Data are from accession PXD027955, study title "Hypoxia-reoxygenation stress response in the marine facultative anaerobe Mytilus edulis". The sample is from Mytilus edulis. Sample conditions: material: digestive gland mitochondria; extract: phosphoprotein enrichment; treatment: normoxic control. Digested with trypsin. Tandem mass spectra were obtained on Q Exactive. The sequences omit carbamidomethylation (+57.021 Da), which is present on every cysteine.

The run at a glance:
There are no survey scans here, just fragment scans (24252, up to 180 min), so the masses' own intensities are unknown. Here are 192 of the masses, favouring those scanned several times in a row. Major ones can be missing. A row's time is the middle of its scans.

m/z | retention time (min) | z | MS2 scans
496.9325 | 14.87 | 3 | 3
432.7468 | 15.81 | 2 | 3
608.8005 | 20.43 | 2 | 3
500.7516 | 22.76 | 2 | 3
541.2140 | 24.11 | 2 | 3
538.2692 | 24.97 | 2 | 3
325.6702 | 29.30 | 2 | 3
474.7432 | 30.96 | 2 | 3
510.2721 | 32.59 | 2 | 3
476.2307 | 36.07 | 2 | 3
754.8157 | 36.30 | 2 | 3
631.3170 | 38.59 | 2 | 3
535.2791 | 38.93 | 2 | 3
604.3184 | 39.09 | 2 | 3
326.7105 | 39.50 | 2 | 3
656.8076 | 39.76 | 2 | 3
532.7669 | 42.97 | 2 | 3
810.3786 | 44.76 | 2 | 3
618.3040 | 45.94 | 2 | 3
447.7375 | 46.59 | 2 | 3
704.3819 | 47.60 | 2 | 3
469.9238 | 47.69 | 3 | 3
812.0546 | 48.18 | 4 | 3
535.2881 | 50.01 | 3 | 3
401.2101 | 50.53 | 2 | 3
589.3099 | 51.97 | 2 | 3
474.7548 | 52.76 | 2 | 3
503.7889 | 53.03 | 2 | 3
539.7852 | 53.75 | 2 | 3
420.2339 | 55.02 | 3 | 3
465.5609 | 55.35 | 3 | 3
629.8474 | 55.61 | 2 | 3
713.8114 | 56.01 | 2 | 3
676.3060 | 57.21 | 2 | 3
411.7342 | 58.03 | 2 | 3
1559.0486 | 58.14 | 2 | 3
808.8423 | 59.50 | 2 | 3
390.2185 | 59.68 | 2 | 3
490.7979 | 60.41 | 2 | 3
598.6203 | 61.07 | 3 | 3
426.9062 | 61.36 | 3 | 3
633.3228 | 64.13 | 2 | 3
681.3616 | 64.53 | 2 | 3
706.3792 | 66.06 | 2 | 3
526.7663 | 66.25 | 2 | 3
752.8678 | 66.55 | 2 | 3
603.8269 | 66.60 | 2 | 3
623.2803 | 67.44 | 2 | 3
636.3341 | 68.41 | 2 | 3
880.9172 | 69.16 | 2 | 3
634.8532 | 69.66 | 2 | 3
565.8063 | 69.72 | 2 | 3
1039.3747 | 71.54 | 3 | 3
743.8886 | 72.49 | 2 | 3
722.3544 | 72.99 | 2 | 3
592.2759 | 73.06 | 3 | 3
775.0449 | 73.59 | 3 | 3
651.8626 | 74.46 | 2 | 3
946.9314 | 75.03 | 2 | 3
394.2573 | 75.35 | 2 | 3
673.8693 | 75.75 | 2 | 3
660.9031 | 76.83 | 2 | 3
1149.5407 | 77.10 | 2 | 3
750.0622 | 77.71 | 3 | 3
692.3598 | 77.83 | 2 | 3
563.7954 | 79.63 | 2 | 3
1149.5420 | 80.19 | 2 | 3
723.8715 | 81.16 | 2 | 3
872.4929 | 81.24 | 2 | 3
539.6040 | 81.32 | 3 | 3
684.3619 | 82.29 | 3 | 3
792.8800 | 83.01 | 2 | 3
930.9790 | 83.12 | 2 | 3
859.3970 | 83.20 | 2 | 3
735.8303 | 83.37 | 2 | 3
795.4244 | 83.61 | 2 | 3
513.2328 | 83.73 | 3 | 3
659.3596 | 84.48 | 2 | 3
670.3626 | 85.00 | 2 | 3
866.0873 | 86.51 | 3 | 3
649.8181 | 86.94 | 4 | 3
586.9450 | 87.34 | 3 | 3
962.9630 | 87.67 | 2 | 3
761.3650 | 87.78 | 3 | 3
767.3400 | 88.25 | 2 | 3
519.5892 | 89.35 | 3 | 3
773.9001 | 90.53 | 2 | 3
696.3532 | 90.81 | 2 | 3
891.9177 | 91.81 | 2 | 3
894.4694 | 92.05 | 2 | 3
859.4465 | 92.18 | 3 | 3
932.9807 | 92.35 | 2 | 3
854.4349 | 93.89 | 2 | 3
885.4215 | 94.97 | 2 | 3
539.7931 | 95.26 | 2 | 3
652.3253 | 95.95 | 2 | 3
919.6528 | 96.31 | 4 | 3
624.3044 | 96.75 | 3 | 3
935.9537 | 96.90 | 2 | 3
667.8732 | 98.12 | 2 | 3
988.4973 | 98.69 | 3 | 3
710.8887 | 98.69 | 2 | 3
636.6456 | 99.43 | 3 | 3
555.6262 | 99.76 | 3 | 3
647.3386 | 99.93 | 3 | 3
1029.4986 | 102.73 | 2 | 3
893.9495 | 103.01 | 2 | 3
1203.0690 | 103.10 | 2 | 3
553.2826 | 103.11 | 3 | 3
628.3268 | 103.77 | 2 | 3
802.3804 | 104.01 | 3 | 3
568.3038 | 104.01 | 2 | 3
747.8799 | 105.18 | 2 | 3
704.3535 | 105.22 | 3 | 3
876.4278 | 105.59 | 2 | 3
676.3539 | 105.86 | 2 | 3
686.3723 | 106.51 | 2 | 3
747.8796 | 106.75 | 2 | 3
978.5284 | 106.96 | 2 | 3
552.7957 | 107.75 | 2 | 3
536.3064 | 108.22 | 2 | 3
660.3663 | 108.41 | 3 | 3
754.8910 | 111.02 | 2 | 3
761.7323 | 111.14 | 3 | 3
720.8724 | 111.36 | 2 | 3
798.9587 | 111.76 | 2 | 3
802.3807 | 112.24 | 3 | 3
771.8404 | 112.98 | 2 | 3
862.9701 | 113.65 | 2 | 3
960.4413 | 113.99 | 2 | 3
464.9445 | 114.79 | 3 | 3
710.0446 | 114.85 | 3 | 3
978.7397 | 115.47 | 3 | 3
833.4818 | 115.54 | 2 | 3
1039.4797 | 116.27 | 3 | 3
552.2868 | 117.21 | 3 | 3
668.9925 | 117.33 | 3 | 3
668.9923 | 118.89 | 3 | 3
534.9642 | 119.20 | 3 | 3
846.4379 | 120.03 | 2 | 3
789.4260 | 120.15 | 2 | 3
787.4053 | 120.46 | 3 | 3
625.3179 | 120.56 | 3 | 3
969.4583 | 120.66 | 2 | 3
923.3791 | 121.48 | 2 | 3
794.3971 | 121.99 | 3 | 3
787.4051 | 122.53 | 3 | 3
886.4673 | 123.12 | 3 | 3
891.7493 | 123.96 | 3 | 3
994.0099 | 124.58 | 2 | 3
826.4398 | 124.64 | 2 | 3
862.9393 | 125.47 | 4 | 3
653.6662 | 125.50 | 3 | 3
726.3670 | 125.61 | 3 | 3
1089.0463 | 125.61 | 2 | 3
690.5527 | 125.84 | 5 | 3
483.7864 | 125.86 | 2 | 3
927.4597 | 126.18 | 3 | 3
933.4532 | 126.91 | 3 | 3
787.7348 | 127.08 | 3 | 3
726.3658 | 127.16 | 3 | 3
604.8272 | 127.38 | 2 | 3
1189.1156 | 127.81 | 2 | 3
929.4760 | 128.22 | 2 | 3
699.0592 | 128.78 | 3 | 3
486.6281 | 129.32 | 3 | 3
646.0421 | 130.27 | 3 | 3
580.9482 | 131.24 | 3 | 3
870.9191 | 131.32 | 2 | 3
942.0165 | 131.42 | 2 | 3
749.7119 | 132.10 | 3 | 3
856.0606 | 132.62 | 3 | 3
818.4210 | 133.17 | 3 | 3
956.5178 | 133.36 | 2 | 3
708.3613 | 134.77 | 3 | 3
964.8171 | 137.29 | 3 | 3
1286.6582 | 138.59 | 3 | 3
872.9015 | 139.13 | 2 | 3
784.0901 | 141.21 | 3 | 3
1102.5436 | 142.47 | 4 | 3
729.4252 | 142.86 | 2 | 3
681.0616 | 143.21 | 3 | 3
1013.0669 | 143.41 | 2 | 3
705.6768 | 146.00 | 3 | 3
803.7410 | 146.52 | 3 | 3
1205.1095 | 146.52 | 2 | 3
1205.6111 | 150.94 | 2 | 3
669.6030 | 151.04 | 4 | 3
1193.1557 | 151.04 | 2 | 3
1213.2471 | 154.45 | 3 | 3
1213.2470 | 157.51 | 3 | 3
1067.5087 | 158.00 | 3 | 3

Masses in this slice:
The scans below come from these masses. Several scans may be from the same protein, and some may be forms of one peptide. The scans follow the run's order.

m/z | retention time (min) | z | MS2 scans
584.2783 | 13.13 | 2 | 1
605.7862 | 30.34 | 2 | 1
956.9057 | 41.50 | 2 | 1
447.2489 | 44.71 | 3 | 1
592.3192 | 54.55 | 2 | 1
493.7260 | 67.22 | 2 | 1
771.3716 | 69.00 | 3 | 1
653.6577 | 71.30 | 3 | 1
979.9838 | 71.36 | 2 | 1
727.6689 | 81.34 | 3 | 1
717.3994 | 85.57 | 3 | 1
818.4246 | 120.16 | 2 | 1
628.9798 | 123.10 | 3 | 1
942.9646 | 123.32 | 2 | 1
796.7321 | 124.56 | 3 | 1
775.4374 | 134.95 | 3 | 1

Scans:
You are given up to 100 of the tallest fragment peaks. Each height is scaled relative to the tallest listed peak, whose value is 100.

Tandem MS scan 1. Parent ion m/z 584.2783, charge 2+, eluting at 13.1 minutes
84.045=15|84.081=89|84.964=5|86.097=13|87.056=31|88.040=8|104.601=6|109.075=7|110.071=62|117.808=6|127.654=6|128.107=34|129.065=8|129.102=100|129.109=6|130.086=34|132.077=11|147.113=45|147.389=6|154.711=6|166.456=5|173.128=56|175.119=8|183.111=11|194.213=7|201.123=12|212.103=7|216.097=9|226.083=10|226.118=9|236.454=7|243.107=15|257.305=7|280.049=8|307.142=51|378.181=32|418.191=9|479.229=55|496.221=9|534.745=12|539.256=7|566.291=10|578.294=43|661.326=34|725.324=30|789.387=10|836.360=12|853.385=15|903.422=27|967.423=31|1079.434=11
Candidates:
#1 VTNQM(+15.99)VTACK | 0.99
Protein: DNAH (MEDL_47557, A0A8S3TML9)
Peak assignments: imm(Q-NH3) at 84.045, imm(K-NH3) at 84.081, imm(N) at 87.056, y1-H2O at 129.102, y1-NH3 at 130.086, y1 at 147.113, a2 at 173.128, b2-H2O at 183.111, b2 at 201.123, int(TN) at 216.097, int(NQ) at 243.107, y2 at 307.142, y3 at 378.181, y7-H2O²⁺ at 418.191, y4 at 479.229, y9²⁺ at 534.745, y5 at 578.294, y6 at 725.324, y7-CH4SO at 789.387, y7-NH3 at 836.360, y7 at 853.385, y8 at 967.423

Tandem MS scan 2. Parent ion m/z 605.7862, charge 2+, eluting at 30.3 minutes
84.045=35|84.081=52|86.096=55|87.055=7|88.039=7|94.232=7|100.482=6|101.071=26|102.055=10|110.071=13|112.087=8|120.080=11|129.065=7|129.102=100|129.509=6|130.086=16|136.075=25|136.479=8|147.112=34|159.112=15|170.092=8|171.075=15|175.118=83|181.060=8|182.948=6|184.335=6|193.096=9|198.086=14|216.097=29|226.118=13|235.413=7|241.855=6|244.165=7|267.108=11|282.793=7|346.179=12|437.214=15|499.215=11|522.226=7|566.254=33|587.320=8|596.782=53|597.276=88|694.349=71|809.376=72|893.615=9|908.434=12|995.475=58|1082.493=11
Candidates:
#1 QSSVDKEFDR | 0.99
Protein: P-type Cu(+) transporter (MEDL_5641, A0A8S3Q6R1)
Peak assignments: imm(E-H2O) at 84.045, imm(K-NH3) at 84.081, imm(D) at 88.039, a1 at 101.071, imm(E) at 102.055, imm(R-NH3) at 112.087, imm(F) at 120.080, y1 at 175.118, b2-H2O at 198.086, b2 at 216.097, y3 at 437.214, b5-H2O at 499.215, y4 at 566.254, precursor-H2O²⁺ at 596.782, precursor-NH3²⁺ at 597.276, y5 at 694.349, y6 at 809.376, y8 at 995.475

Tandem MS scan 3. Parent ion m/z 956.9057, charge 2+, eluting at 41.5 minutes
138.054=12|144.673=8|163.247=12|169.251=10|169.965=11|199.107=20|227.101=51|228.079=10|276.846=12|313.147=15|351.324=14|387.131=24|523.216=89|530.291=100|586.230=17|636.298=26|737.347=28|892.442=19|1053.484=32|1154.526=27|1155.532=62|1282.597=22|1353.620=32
Candidates: not identified
Several fragments fit a peptide of similar m/z: GDPECAQTSTQTISCEK, 2+, precursor 956.40. Ions: y4 at 523.216, y5 at 636.298, y6 at 737.347, y9 at 1053.484, y11 at 1282.597

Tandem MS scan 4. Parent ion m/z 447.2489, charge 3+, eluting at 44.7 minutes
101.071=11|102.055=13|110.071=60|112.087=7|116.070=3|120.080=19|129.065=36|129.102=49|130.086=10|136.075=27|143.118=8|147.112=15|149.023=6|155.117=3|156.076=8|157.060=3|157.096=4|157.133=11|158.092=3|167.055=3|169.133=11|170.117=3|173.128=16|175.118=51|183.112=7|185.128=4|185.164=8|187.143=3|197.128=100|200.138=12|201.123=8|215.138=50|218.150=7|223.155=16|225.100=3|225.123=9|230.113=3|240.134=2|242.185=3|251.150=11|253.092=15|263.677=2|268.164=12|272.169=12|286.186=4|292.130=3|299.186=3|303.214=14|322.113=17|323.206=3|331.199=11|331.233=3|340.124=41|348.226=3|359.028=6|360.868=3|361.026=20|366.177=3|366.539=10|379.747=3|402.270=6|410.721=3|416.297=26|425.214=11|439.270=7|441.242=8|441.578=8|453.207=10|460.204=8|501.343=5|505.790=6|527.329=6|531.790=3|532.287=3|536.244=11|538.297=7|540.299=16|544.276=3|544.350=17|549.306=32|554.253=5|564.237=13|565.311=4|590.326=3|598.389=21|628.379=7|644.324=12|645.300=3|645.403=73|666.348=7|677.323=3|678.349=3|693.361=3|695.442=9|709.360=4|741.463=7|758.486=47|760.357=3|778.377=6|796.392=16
Candidates:
#1 EISDHITQLKR | 0.99
Protein: Ferritin (G0YGJ9)
Peak assignments: imm(Q) at 101.071, a1 at 102.055, imm(H) at 110.071, imm(R-NH3) at 112.087, y1-NH3 at 158.092, int(IS-CO) at 173.128, y1 at 175.118, int(IS-H2O) at 183.112, y3-NH3²⁺ at 200.138, int(IS) at 201.123, a2 at 215.138, int(HI-CO) at 223.155, int(DH-CO) at 225.100, b2-H2O at 225.123, int(TQ) at 230.113, int(LK) at 242.185, int(HI) at 251.150, int(DH) at 253.092, y2-NH3 at 286.186, y2 at 303.214, int(SDH-H2O) at 322.113, y5²⁺ at 323.206, int(SDH) at 340.124, int(DHI) at 366.177, y9³⁺ at 366.539, y6²⁺ at 379.747, y3 at 416.297, y7-H2O²⁺ at 439.270, precursor-H2O³⁺ at 441.242, precursor-H2O³⁺+i at 441.578, int(ISDH) at 453.207, y8²⁺ at 505.790, y4-NH3 at 527.329, y9-H2O²⁺ at 540.299, y4 at 544.350, y9²⁺ at 549.306, b5-H2O at 564.237, y5-NH3 at 628.379, y5 at 645.403, b6-H2O at 677.323, y6-NH3 at 741.463, y6 at 758.486, b7-H2O at 778.377

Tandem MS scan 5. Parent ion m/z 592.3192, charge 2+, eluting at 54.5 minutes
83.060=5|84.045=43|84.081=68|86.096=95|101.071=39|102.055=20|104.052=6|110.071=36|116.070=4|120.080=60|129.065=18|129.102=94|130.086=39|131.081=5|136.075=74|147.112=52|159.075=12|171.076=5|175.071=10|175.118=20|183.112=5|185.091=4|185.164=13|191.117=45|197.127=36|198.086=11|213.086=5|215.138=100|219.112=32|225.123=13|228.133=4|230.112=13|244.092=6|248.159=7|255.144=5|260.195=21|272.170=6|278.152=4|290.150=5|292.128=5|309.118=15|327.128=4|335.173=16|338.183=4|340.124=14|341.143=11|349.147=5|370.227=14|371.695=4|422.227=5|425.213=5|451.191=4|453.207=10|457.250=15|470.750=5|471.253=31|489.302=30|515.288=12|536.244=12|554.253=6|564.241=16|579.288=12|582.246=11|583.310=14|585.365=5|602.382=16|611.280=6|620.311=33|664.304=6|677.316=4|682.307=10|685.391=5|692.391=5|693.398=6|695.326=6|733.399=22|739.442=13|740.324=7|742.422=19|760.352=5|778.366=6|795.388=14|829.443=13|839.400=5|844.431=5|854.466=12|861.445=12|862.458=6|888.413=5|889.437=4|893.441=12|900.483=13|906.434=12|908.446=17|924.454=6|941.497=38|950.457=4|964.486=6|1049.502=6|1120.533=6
Against scan 4, the neutral mass is about 156.10 Da lighter. Moved by the same mass, divided by the ion's charge: scan 4's y2 to 147.112 (y1 here), y3 to 260.195 (y2 here), y5 to 489.302 (y4 here), y6 to 602.382 (y5 here), y9²⁺ to 471.253 (y8²⁺ here).
Candidates:
#1 EISDHITQLK | 0.99
Protein: Ferritin (G0YGJ9)
Peak assignments: imm(E-H2O) at 84.045, imm(K-NH3) at 84.081, imm(L/I) at 86.096, imm(Q) at 101.071, a1 at 102.055, imm(H) at 110.071, y1-H2O at 129.102, y1-NH3 at 130.086, y1 at 147.112, a2 at 215.138, b2-H2O at 225.123, y2 at 260.195, int(SDH) at 340.124, y6²⁺ at 370.227, int(ISDH) at 453.207, y8²⁺ at 471.253, y4 at 489.302, a5 at 554.253, b5-H2O at 564.241, b5 at 582.246, precursor-H2O²⁺ at 583.310, y5-NH3 at 585.365, y5 at 602.382, b6-H2O at 677.316, b6 at 695.326, y6 at 739.442, b7-H2O at 778.366, y7 at 854.466, b8-H2O at 906.434, y8 at 941.497

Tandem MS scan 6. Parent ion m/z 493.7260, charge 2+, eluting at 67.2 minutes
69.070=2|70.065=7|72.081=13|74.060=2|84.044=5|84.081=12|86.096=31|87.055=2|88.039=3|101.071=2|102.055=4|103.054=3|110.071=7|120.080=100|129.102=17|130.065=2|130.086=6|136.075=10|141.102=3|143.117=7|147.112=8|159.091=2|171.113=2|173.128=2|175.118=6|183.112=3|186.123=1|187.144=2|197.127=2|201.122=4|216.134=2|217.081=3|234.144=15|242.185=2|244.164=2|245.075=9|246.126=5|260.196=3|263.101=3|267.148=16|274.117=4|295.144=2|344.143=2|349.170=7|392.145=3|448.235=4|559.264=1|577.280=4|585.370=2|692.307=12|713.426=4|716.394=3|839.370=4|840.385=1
Candidates:
#1 FFDEVDSK | 0.99
Protein: Complex I assembly factor ACAD9, mitochondrial (MEDL_4068, A0A8S3PXC1)
Peak assignments: imm(V) at 72.081, imm(E-H2O) at 84.044, imm(K-NH3) at 84.081, imm(D) at 88.039, imm(E) at 102.055, imm(F) at 120.080, y1-H2O at 129.102, y1-NH3 at 130.086, y1 at 147.112, y2-H2O at 216.134, int(DE-CO) at 217.081, y2 at 234.144, int(DE) at 245.075, int(FD) at 263.101, a2 at 267.148, b2 at 295.144, int(DEV) at 344.143, y3 at 349.170, int(FDE) at 392.145, y4 at 448.235, y5-H2O at 559.264, y5 at 577.280, y6 at 692.307, y7 at 839.370

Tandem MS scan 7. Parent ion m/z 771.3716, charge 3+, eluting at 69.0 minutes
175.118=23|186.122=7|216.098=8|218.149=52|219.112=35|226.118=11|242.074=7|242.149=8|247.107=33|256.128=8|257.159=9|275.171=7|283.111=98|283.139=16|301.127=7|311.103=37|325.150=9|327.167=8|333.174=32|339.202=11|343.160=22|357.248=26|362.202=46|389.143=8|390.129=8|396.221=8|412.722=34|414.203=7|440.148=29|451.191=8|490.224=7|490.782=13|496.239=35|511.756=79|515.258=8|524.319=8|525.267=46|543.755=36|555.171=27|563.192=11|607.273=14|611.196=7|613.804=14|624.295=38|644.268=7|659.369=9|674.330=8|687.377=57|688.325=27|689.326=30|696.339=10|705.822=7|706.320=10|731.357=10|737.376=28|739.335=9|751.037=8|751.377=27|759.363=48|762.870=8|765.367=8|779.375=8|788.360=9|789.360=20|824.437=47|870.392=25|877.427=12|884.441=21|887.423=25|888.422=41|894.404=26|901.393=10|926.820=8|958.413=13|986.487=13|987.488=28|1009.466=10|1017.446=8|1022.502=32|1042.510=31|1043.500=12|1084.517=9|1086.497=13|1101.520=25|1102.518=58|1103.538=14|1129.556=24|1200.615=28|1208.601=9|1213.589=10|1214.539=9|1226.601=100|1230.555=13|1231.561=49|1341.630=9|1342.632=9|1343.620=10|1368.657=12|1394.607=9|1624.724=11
Candidates:
#1 KGPQLYHM(+15.99)DPSGTFIQYDAK | 0.99
Protein: Proteasome subunit alpha type (MEDL_2383, A0A8S3PV36)
Peak assignments: b2 at 186.122, y2 at 218.149, int(GPQ) at 283.139, y3 at 333.174, int(PQL) at 339.202, int(PSGT) at 343.160, int(GPQL) at 396.221, b7²⁺ at 412.722, int(PSGTF) at 490.224, y4 at 496.239, b5 at 524.319, b9²⁺ at 543.755, int(YHM(+15.99)D) at 563.192, y5-NH3 at 607.273, y11²⁺ at 613.804, y5 at 624.295, b6 at 687.377, b13-H2O²⁺ at 705.822, b13-NH3²⁺ at 706.320, y6 at 737.376, precursor-H2O³⁺ at 765.367, b14²⁺ at 788.360, b7 at 824.437, y7 at 884.441, b9-CH4SO at 1022.502, y9 at 1042.510, b9 at 1086.497, y10 at 1129.556, y11-H2O at 1208.601, y11 at 1226.601, y12 at 1341.630, y12+i at 1342.632

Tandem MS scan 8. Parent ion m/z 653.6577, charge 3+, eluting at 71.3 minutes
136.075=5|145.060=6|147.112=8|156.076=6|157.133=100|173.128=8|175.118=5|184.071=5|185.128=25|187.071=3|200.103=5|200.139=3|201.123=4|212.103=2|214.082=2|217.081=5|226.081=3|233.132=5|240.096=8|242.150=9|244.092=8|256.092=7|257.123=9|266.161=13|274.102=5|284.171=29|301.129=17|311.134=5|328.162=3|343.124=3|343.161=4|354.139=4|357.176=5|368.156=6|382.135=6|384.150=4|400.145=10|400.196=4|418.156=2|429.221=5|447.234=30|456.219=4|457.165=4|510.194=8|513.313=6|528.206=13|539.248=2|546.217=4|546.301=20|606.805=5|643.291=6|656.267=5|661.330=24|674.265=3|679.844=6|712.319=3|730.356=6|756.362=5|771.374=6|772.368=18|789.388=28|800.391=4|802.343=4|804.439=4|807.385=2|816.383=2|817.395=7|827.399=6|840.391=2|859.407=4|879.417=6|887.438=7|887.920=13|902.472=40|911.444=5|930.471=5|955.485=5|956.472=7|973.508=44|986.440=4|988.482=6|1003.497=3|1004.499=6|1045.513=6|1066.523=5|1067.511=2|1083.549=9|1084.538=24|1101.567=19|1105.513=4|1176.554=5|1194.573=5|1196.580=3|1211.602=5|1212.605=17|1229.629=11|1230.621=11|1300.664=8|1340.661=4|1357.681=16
Candidates:
#1 AIGSGSEGAQQALQDVYHK | 0.99
Protein: Proteasome subunit alpha type (MEDL_2383, A0A8S3PV36)
Peak assignments: imm(Y) at 136.075, int(GS) at 145.060, y1 at 147.112, a2 at 157.133, b2 at 185.128, int(EG) at 187.071, int(AQ) at 200.103, int(SE) at 217.081, b3 at 242.150, int(QD) at 244.092, int(GSE-H2O) at 256.092, int(QQ) at 257.123, y2-H2O at 266.161, int(GSE) at 274.102, y2 at 284.171, int(YH) at 301.129, int(AQQ) at 328.162, int(QDV) at 343.161, int(LQD) at 357.176, int(VYH) at 400.196, y3-H2O at 429.221, y3 at 447.234, y4 at 546.301, y10-NH3²⁺ at 606.805, y5 at 661.330, b9-H2O at 712.319, y6-H2O at 771.374, y6-NH3 at 772.368, y6 at 789.388, y15-NH3²⁺ at 807.385, b10-H2O at 840.391, y16²⁺ at 859.407, y17²⁺ at 887.920, y7 at 902.472, y8 at 973.508, y9-H2O at 1083.549, y9-NH3 at 1084.538, y9 at 1101.567, y10-NH3 at 1212.605, y10 at 1229.629, y11 at 1300.664, y12-NH3 at 1340.661, y12 at 1357.681

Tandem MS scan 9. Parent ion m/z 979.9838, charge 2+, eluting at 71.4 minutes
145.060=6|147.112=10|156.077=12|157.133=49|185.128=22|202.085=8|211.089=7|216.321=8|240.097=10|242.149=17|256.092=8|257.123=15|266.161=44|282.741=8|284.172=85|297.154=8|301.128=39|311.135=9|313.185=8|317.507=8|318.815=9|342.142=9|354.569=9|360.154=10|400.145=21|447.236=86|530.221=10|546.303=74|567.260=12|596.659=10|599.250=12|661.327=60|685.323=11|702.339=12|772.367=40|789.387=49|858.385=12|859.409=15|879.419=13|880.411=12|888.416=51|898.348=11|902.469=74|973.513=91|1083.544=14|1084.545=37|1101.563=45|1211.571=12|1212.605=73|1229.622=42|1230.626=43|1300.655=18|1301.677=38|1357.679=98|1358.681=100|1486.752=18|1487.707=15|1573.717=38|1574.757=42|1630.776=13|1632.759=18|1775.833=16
Same neutral mass as scan 8, at another charge and at about the same time. Shared peaks include scan 8's y6, y7, y8, y9, y10, y11, y12 and y16²⁺.
Candidates:
#1 AIGSGSEGAQQALQDVYHK | 0.99
Protein: Proteasome subunit alpha type (MEDL_2383, A0A8S3PV36)
Peak assignments: int(GS) at 145.060, y1 at 147.112, a2 at 157.133, b2 at 185.128, b3 at 242.149, int(QQ) at 257.123, y2-H2O at 266.161, y2 at 284.172, int(YH) at 301.128, int(QAL) at 313.185, y3 at 447.236, y4 at 546.303, y5 at 661.327, y6-NH3 at 772.367, y6 at 789.387, b10 at 858.385, y16²⁺ at 859.409, y7 at 902.469, y8 at 973.513, y9-H2O at 1083.544, y9-NH3 at 1084.545, y9 at 1101.563, y10-NH3 at 1212.605, y10 at 1229.622, y10+i at 1230.626, y11 at 1300.655, y12 at 1357.679, y12+i at 1358.681, y15 at 1630.776

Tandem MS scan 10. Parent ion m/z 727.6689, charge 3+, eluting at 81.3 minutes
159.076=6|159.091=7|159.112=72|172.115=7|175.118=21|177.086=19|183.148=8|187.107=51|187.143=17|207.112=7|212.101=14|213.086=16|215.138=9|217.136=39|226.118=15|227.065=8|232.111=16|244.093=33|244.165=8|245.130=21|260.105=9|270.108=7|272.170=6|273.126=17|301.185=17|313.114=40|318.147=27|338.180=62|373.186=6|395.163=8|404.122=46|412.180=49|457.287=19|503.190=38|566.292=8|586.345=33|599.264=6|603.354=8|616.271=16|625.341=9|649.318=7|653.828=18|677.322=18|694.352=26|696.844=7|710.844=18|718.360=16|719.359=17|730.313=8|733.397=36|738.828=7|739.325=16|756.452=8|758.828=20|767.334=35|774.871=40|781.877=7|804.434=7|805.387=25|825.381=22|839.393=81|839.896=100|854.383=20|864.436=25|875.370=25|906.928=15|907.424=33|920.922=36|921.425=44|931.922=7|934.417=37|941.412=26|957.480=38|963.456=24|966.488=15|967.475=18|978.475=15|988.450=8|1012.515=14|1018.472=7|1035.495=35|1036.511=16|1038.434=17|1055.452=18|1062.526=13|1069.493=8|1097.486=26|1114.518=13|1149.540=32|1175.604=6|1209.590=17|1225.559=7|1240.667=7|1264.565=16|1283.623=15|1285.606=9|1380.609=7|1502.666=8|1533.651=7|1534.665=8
Candidates:
#1 KFVEVMNDYNSCQIDYR | 0.90
Protein: STX1A (MEDL_1266, A0A8S3PPB4)
Peak assignments: y1 at 175.118, y2 at 338.180, y4 at 566.292, b5 at 603.354, y5-NH3 at 677.322, y5 at 694.352, y6 at 854.383, y7 at 941.412, b8 at 963.456, y8-NH3 at 1038.434, y8 at 1055.452
Probable second peptide in the scan: SVMITDGPDDNGNMFERPGK, 3+, precursor 727.33. Ions: b2 at 187.107, y3 at 301.185, b3 at 318.147, y4 at 457.287, y6 at 733.397, y7 at 864.436, y8 at 978.475, y9 at 1035.495, y10 at 1149.540, y11 at 1264.565

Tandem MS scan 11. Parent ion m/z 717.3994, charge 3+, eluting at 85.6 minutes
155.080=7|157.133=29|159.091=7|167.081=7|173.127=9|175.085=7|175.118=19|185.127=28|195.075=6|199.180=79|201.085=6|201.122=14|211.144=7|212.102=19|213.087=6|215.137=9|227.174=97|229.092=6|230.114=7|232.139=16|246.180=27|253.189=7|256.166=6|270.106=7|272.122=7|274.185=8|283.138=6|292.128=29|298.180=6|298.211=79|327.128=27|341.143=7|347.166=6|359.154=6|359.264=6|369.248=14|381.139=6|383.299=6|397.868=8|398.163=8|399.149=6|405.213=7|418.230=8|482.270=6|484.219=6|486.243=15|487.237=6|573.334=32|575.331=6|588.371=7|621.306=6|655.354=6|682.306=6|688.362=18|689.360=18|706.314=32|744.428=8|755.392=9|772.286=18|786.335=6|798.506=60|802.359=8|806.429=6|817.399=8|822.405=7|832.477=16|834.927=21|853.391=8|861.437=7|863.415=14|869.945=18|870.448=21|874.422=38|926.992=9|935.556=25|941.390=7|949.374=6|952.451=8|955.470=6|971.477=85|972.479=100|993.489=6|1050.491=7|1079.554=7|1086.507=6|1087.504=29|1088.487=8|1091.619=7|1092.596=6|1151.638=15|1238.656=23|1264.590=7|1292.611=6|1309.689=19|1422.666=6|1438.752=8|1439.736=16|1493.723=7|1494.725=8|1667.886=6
Candidates:
#1 LLAIAGTAEASSEHPIASAIVK as its M+1 isotope | 0.99
Protein: P-type Cu(+) transporter (MEDL_5641, A0A8S3Q6R1)
Peak assignments: a2 at 199.180, int(AGT-H2O) at 212.102, b2 at 227.174, int(AGT) at 230.114, y2 at 246.180, int(AIA) at 256.166, int(AEA) at 272.122, b3 at 298.211, int(GTAE) at 359.154, y3 at 359.264, int(LAIA) at 369.248, y6 at 588.371, y13²⁺ at 655.354, y15²⁺ at 755.392, y8 at 798.506, y18-NH3²⁺ at 861.437, y18²⁺ at 869.945, y18²⁺+i at 870.448, y9 at 935.556, y11 at 1151.638, y12 at 1238.656, y13 at 1309.689, y14 at 1438.752, y17 at 1667.886

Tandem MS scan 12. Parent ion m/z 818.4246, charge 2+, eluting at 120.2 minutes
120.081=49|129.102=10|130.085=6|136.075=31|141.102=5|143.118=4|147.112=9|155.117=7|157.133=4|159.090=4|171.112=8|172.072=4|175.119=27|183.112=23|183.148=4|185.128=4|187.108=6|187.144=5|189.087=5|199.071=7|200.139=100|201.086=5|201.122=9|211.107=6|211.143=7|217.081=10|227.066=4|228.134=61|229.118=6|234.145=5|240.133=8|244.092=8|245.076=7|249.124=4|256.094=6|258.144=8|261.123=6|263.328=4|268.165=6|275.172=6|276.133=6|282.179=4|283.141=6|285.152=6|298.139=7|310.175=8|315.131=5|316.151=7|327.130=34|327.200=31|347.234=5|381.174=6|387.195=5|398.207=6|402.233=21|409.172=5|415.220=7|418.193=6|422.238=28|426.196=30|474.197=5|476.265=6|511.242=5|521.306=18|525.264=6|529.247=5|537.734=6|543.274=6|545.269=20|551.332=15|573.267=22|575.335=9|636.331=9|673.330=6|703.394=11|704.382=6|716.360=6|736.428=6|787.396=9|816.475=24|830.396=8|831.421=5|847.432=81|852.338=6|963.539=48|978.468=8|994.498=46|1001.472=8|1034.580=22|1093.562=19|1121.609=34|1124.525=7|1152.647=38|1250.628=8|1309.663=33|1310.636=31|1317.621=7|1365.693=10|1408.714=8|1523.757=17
Candidates:
#1 NLVSEVFPNDVFQK | 0.99
Protein: ECI2 (MEDL_45524, A0A8S3TGI2)
Peak assignments: imm(F) at 120.081, y1-H2O at 129.102, y1-NH3 at 130.085, y1 at 147.112, int(VS) at 187.108, int(SE-CO) at 189.087, int(SE-H2O) at 199.071, a2 at 200.139, int(EV-CO) at 201.122, b2-NH3 at 211.107, int(SE) at 217.081, b2 at 228.134, int(EV) at 229.118, y2-NH3 at 258.144, y2 at 275.172, int(FQ) at 276.133, int(VSE-H2O) at 298.139, b3-NH3 at 310.175, int(VSE) at 316.151, int(PND) at 327.130, b3 at 327.200, y7-H2O²⁺ at 415.220, y3 at 422.238, int(PNDV) at 426.196, int(FPND) at 474.197, y4 at 521.306, b5-H2O at 525.264, b5 at 543.274, int(PNDVF) at 573.267, y5 at 636.331, y7-NH3 at 830.396, y7 at 847.432, y8 at 994.498, y9 at 1093.562, y12 at 1408.714

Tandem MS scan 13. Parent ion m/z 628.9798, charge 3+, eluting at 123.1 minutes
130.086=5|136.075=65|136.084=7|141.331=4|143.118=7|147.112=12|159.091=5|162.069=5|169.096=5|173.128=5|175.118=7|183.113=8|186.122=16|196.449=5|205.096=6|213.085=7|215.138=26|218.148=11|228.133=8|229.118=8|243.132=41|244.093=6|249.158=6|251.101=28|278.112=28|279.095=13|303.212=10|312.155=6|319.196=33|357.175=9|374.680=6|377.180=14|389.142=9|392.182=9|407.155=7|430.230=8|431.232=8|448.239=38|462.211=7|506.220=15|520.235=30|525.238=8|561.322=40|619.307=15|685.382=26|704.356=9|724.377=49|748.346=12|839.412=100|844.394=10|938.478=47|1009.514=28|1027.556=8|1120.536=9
Candidates:
#1 IEYNVEQAVDYIETAK | 0.99
Protein: STX1A (MEDL_1266, A0A8S3PPB4)
Peak assignments: y1-NH3 at 130.086, imm(Y) at 136.075, y1 at 147.112, a2 at 215.138, y2 at 218.148, int(VE) at 229.118, b2 at 243.132, int(DY-CO) at 251.101, int(YN) at 278.112, int(DY) at 279.095, y3 at 319.196, int(VEQ) at 357.175, int(YNV) at 377.180, int(EYN-H2O) at 389.142, int(DYI) at 392.182, int(EYN) at 407.155, y4-H2O at 430.230, y4 at 448.239, int(EYNV) at 506.220, b4 at 520.235, y5 at 561.322, b5 at 619.307, y6 at 724.377, b6 at 748.346, y7 at 839.412, y8 at 938.478, y9 at 1009.514, y10-NH3 at 1120.536

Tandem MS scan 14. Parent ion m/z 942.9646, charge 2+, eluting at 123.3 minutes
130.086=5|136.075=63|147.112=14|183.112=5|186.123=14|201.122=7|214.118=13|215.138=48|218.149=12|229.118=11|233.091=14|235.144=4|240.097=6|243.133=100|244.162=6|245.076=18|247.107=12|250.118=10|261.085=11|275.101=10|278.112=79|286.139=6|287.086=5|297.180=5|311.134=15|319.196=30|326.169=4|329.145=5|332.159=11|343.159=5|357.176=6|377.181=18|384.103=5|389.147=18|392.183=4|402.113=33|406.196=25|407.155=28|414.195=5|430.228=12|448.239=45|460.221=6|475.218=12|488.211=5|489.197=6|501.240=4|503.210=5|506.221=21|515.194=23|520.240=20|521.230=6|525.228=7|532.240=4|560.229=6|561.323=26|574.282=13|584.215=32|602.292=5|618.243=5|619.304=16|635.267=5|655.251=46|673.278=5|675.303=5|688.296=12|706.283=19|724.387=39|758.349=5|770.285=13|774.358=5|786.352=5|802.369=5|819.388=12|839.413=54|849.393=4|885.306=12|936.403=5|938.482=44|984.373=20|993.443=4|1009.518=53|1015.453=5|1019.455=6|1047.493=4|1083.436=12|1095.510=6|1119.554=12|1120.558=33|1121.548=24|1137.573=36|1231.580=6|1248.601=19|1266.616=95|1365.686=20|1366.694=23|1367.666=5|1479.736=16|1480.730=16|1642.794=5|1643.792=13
The same neutral mass as scan 13, at another charge and at about the same time. Recurring here: that scan's y2, y3, y4, y5, y6, y7, y8 and y9.
Candidates:
#1 IEYNVEQAVDYIETAK | 0.99
Protein: STX1A (MEDL_1266, A0A8S3PPB4)
Peak assignments: y1-NH3 at 130.086, imm(Y) at 136.075, y1 at 147.112, int(NV-CO) at 186.123, y2-NH3 at 201.122, int(NV) at 214.118, a2 at 215.138, y2 at 218.149, int(VE) at 229.118, b2 at 243.133, int(YN-CO) at 250.118, int(YN) at 278.112, int(AVD) at 286.139, int(EQA-H2O) at 311.134, y3 at 319.196, int(EQA) at 329.145, int(NVE) at 343.159, int(VEQ) at 357.176, int(YNV) at 377.181, int(EYN-H2O) at 389.147, int(DYI) at 392.183, b3 at 406.196, int(EYN) at 407.155, int(QAVD) at 414.195, y4-H2O at 430.228, y4 at 448.239, b4-NH3 at 503.210, int(EYNV) at 506.221, b4 at 520.240, y5 at 561.323, b5 at 619.304, y6 at 724.387, y7 at 839.413, y8 at 938.482, y9 at 1009.518, y10-NH3 at 1120.558, y10 at 1137.573, y11-H2O at 1248.601, y11 at 1266.616, y12 at 1365.686, y12+i at 1366.694, y13 at 1479.736, y13+i at 1480.730, y14 at 1642.794

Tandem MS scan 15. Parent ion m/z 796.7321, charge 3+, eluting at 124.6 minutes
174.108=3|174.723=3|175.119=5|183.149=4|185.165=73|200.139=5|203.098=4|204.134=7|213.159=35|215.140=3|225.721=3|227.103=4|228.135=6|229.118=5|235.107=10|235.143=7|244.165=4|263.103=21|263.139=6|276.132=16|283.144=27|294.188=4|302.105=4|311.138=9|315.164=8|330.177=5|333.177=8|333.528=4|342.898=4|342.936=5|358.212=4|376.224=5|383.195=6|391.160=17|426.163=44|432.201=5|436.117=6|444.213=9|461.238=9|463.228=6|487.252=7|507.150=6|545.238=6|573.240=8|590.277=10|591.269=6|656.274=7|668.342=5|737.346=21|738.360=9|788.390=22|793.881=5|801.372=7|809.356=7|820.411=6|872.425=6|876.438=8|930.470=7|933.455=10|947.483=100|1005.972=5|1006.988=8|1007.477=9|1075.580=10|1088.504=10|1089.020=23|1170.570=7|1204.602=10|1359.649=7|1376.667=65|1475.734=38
Candidates:
#1 IVYFDFQVGDEKPLFEQEGK | 0.99
Protein: TMED7 (MEDL_52437, A0A8S3UCD7)
Peak assignments: a2 at 185.165, int(QV-CO) at 200.139, y2 at 204.134, b2 at 213.159, int(QV) at 228.135, int(FD-CO) at 235.107, int(VY-CO) at 235.143, int(FD) at 263.103, int(VY) at 263.139, int(FQ) at 276.132, int(YF-CO) at 283.144, int(YF) at 311.138, y3-H2O at 315.164, y3 at 333.177, b3-H2O at 358.212, b3 at 376.224, int(DFQ) at 391.160, int(YFD) at 426.163, y4-NH3 at 444.213, y4 at 461.238, int(PLFE) at 487.252, y5 at 590.277, y6 at 737.346, y14-NH3²⁺ at 793.881, y16²⁺ at 933.455, y8 at 947.483, y17²⁺ at 1006.988, y9 at 1075.580, y18²⁺ at 1088.504, y12-NH3 at 1359.649, y12 at 1376.667, y13 at 1475.734

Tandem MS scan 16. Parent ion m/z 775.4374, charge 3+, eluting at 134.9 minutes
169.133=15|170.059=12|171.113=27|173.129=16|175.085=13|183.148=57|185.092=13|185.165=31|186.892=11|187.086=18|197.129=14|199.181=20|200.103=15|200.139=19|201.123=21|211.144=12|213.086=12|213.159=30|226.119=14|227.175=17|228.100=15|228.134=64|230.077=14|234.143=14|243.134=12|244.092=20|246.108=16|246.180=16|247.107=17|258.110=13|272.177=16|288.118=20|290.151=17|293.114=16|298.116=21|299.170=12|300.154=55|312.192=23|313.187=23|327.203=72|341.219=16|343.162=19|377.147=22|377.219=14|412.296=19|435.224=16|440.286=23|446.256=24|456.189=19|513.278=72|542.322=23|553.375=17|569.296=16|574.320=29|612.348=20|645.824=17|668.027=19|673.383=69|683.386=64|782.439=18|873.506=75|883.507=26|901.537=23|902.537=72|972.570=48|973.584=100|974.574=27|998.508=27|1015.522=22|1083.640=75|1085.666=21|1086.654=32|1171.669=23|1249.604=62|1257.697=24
Candidates:
#1 VINIINAAQESSPITVVQALDK as its M+1 isotope | 0.90
Protein: Phosphodiesterase (MEDL_48309, A0A8S3TX07)
Peak assignments: a2 at 185.165, b2 at 213.159, int(INA) at 299.170, int(ALD) at 300.154, int(PIT) at 312.192, int(QAL) at 313.187, b3 at 327.203, int(INI) at 341.219, b4 at 440.286, y4 at 446.256, y10²⁺ at 542.322, b5 at 553.375, y5 at 574.320, y6 at 673.383, y8 at 873.506, y10 at 1083.640, y12 at 1257.697

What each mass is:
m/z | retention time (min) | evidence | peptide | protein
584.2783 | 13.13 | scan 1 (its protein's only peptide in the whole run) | VTNQM(+15.99)VTACK | DNAH (A0A8S3TML9) (rests on one peptide)
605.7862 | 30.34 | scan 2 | QSSVDKEFDR | P-type Cu(+) transporter (A0A8S3Q6R1)
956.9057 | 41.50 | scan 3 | not assigned | -
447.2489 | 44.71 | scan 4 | EISDHITQLKR | Ferritin (G0YGJ9)
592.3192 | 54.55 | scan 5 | EISDHITQLK | Ferritin (G0YGJ9)
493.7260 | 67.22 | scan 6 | FFDEVDSK | Complex I assembly factor ACAD9, mitochondrial (A0A8S3PXC1)
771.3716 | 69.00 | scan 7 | KGPQLYHM(+15.99)DPSGTFIQYDAK | Proteasome subunit alpha type (A0A8S3PV36)
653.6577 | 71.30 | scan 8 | AIGSGSEGAQQALQDVYHK | Proteasome subunit alpha type (A0A8S3PV36)
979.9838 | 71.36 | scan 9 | AIGSGSEGAQQALQDVYHK | Proteasome subunit alpha type (A0A8S3PV36)
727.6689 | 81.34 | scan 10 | KFVEVMNDYNSCQIDYR | STX1A (A0A8S3PPB4)
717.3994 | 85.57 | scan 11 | LLAIAGTAEASSEHPIASAIVK as its M+1 isotope | P-type Cu(+) transporter (A0A8S3Q6R1)
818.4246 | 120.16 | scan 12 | NLVSEVFPNDVFQK | ECI2 (A0A8S3TGI2)
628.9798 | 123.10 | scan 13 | IEYNVEQAVDYIETAK | STX1A (A0A8S3PPB4)
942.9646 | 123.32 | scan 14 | IEYNVEQAVDYIETAK | STX1A (A0A8S3PPB4)
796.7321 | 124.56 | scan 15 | IVYFDFQVGDEKPLFEQEGK | TMED7 (A0A8S3UCD7)
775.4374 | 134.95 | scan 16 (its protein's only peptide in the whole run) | VINIINAAQESSPITVVQALDK as its M+1 isotope | Phosphodiesterase (A0A8S3TX07) (rests on one peptide)

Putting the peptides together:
- Scans 2 and 11: 2 peptides of P-type Cu(+) transporter (MEDL_5641, A0A8S3Q6R1). These scans cover residues 272-281 and 1019-1040 of its 1473 residues.
- Scans 4 and 5: 2 peptides of Ferritin (G0YGJ9). These scans cover residues 145-155 of its 164 residues.
- Scans 7, 8 and 9: 2 peptides of Proteasome subunit alpha type (MEDL_2383, A0A8S3PV36). These scans cover residues 133-171 of its 225 residues.
- Scans 10, 13 and 14: 2 peptides of STX1A (MEDL_1266, A0A8S3PPB4). These scans cover residues 128-144 and 235-250 of its 291 residues.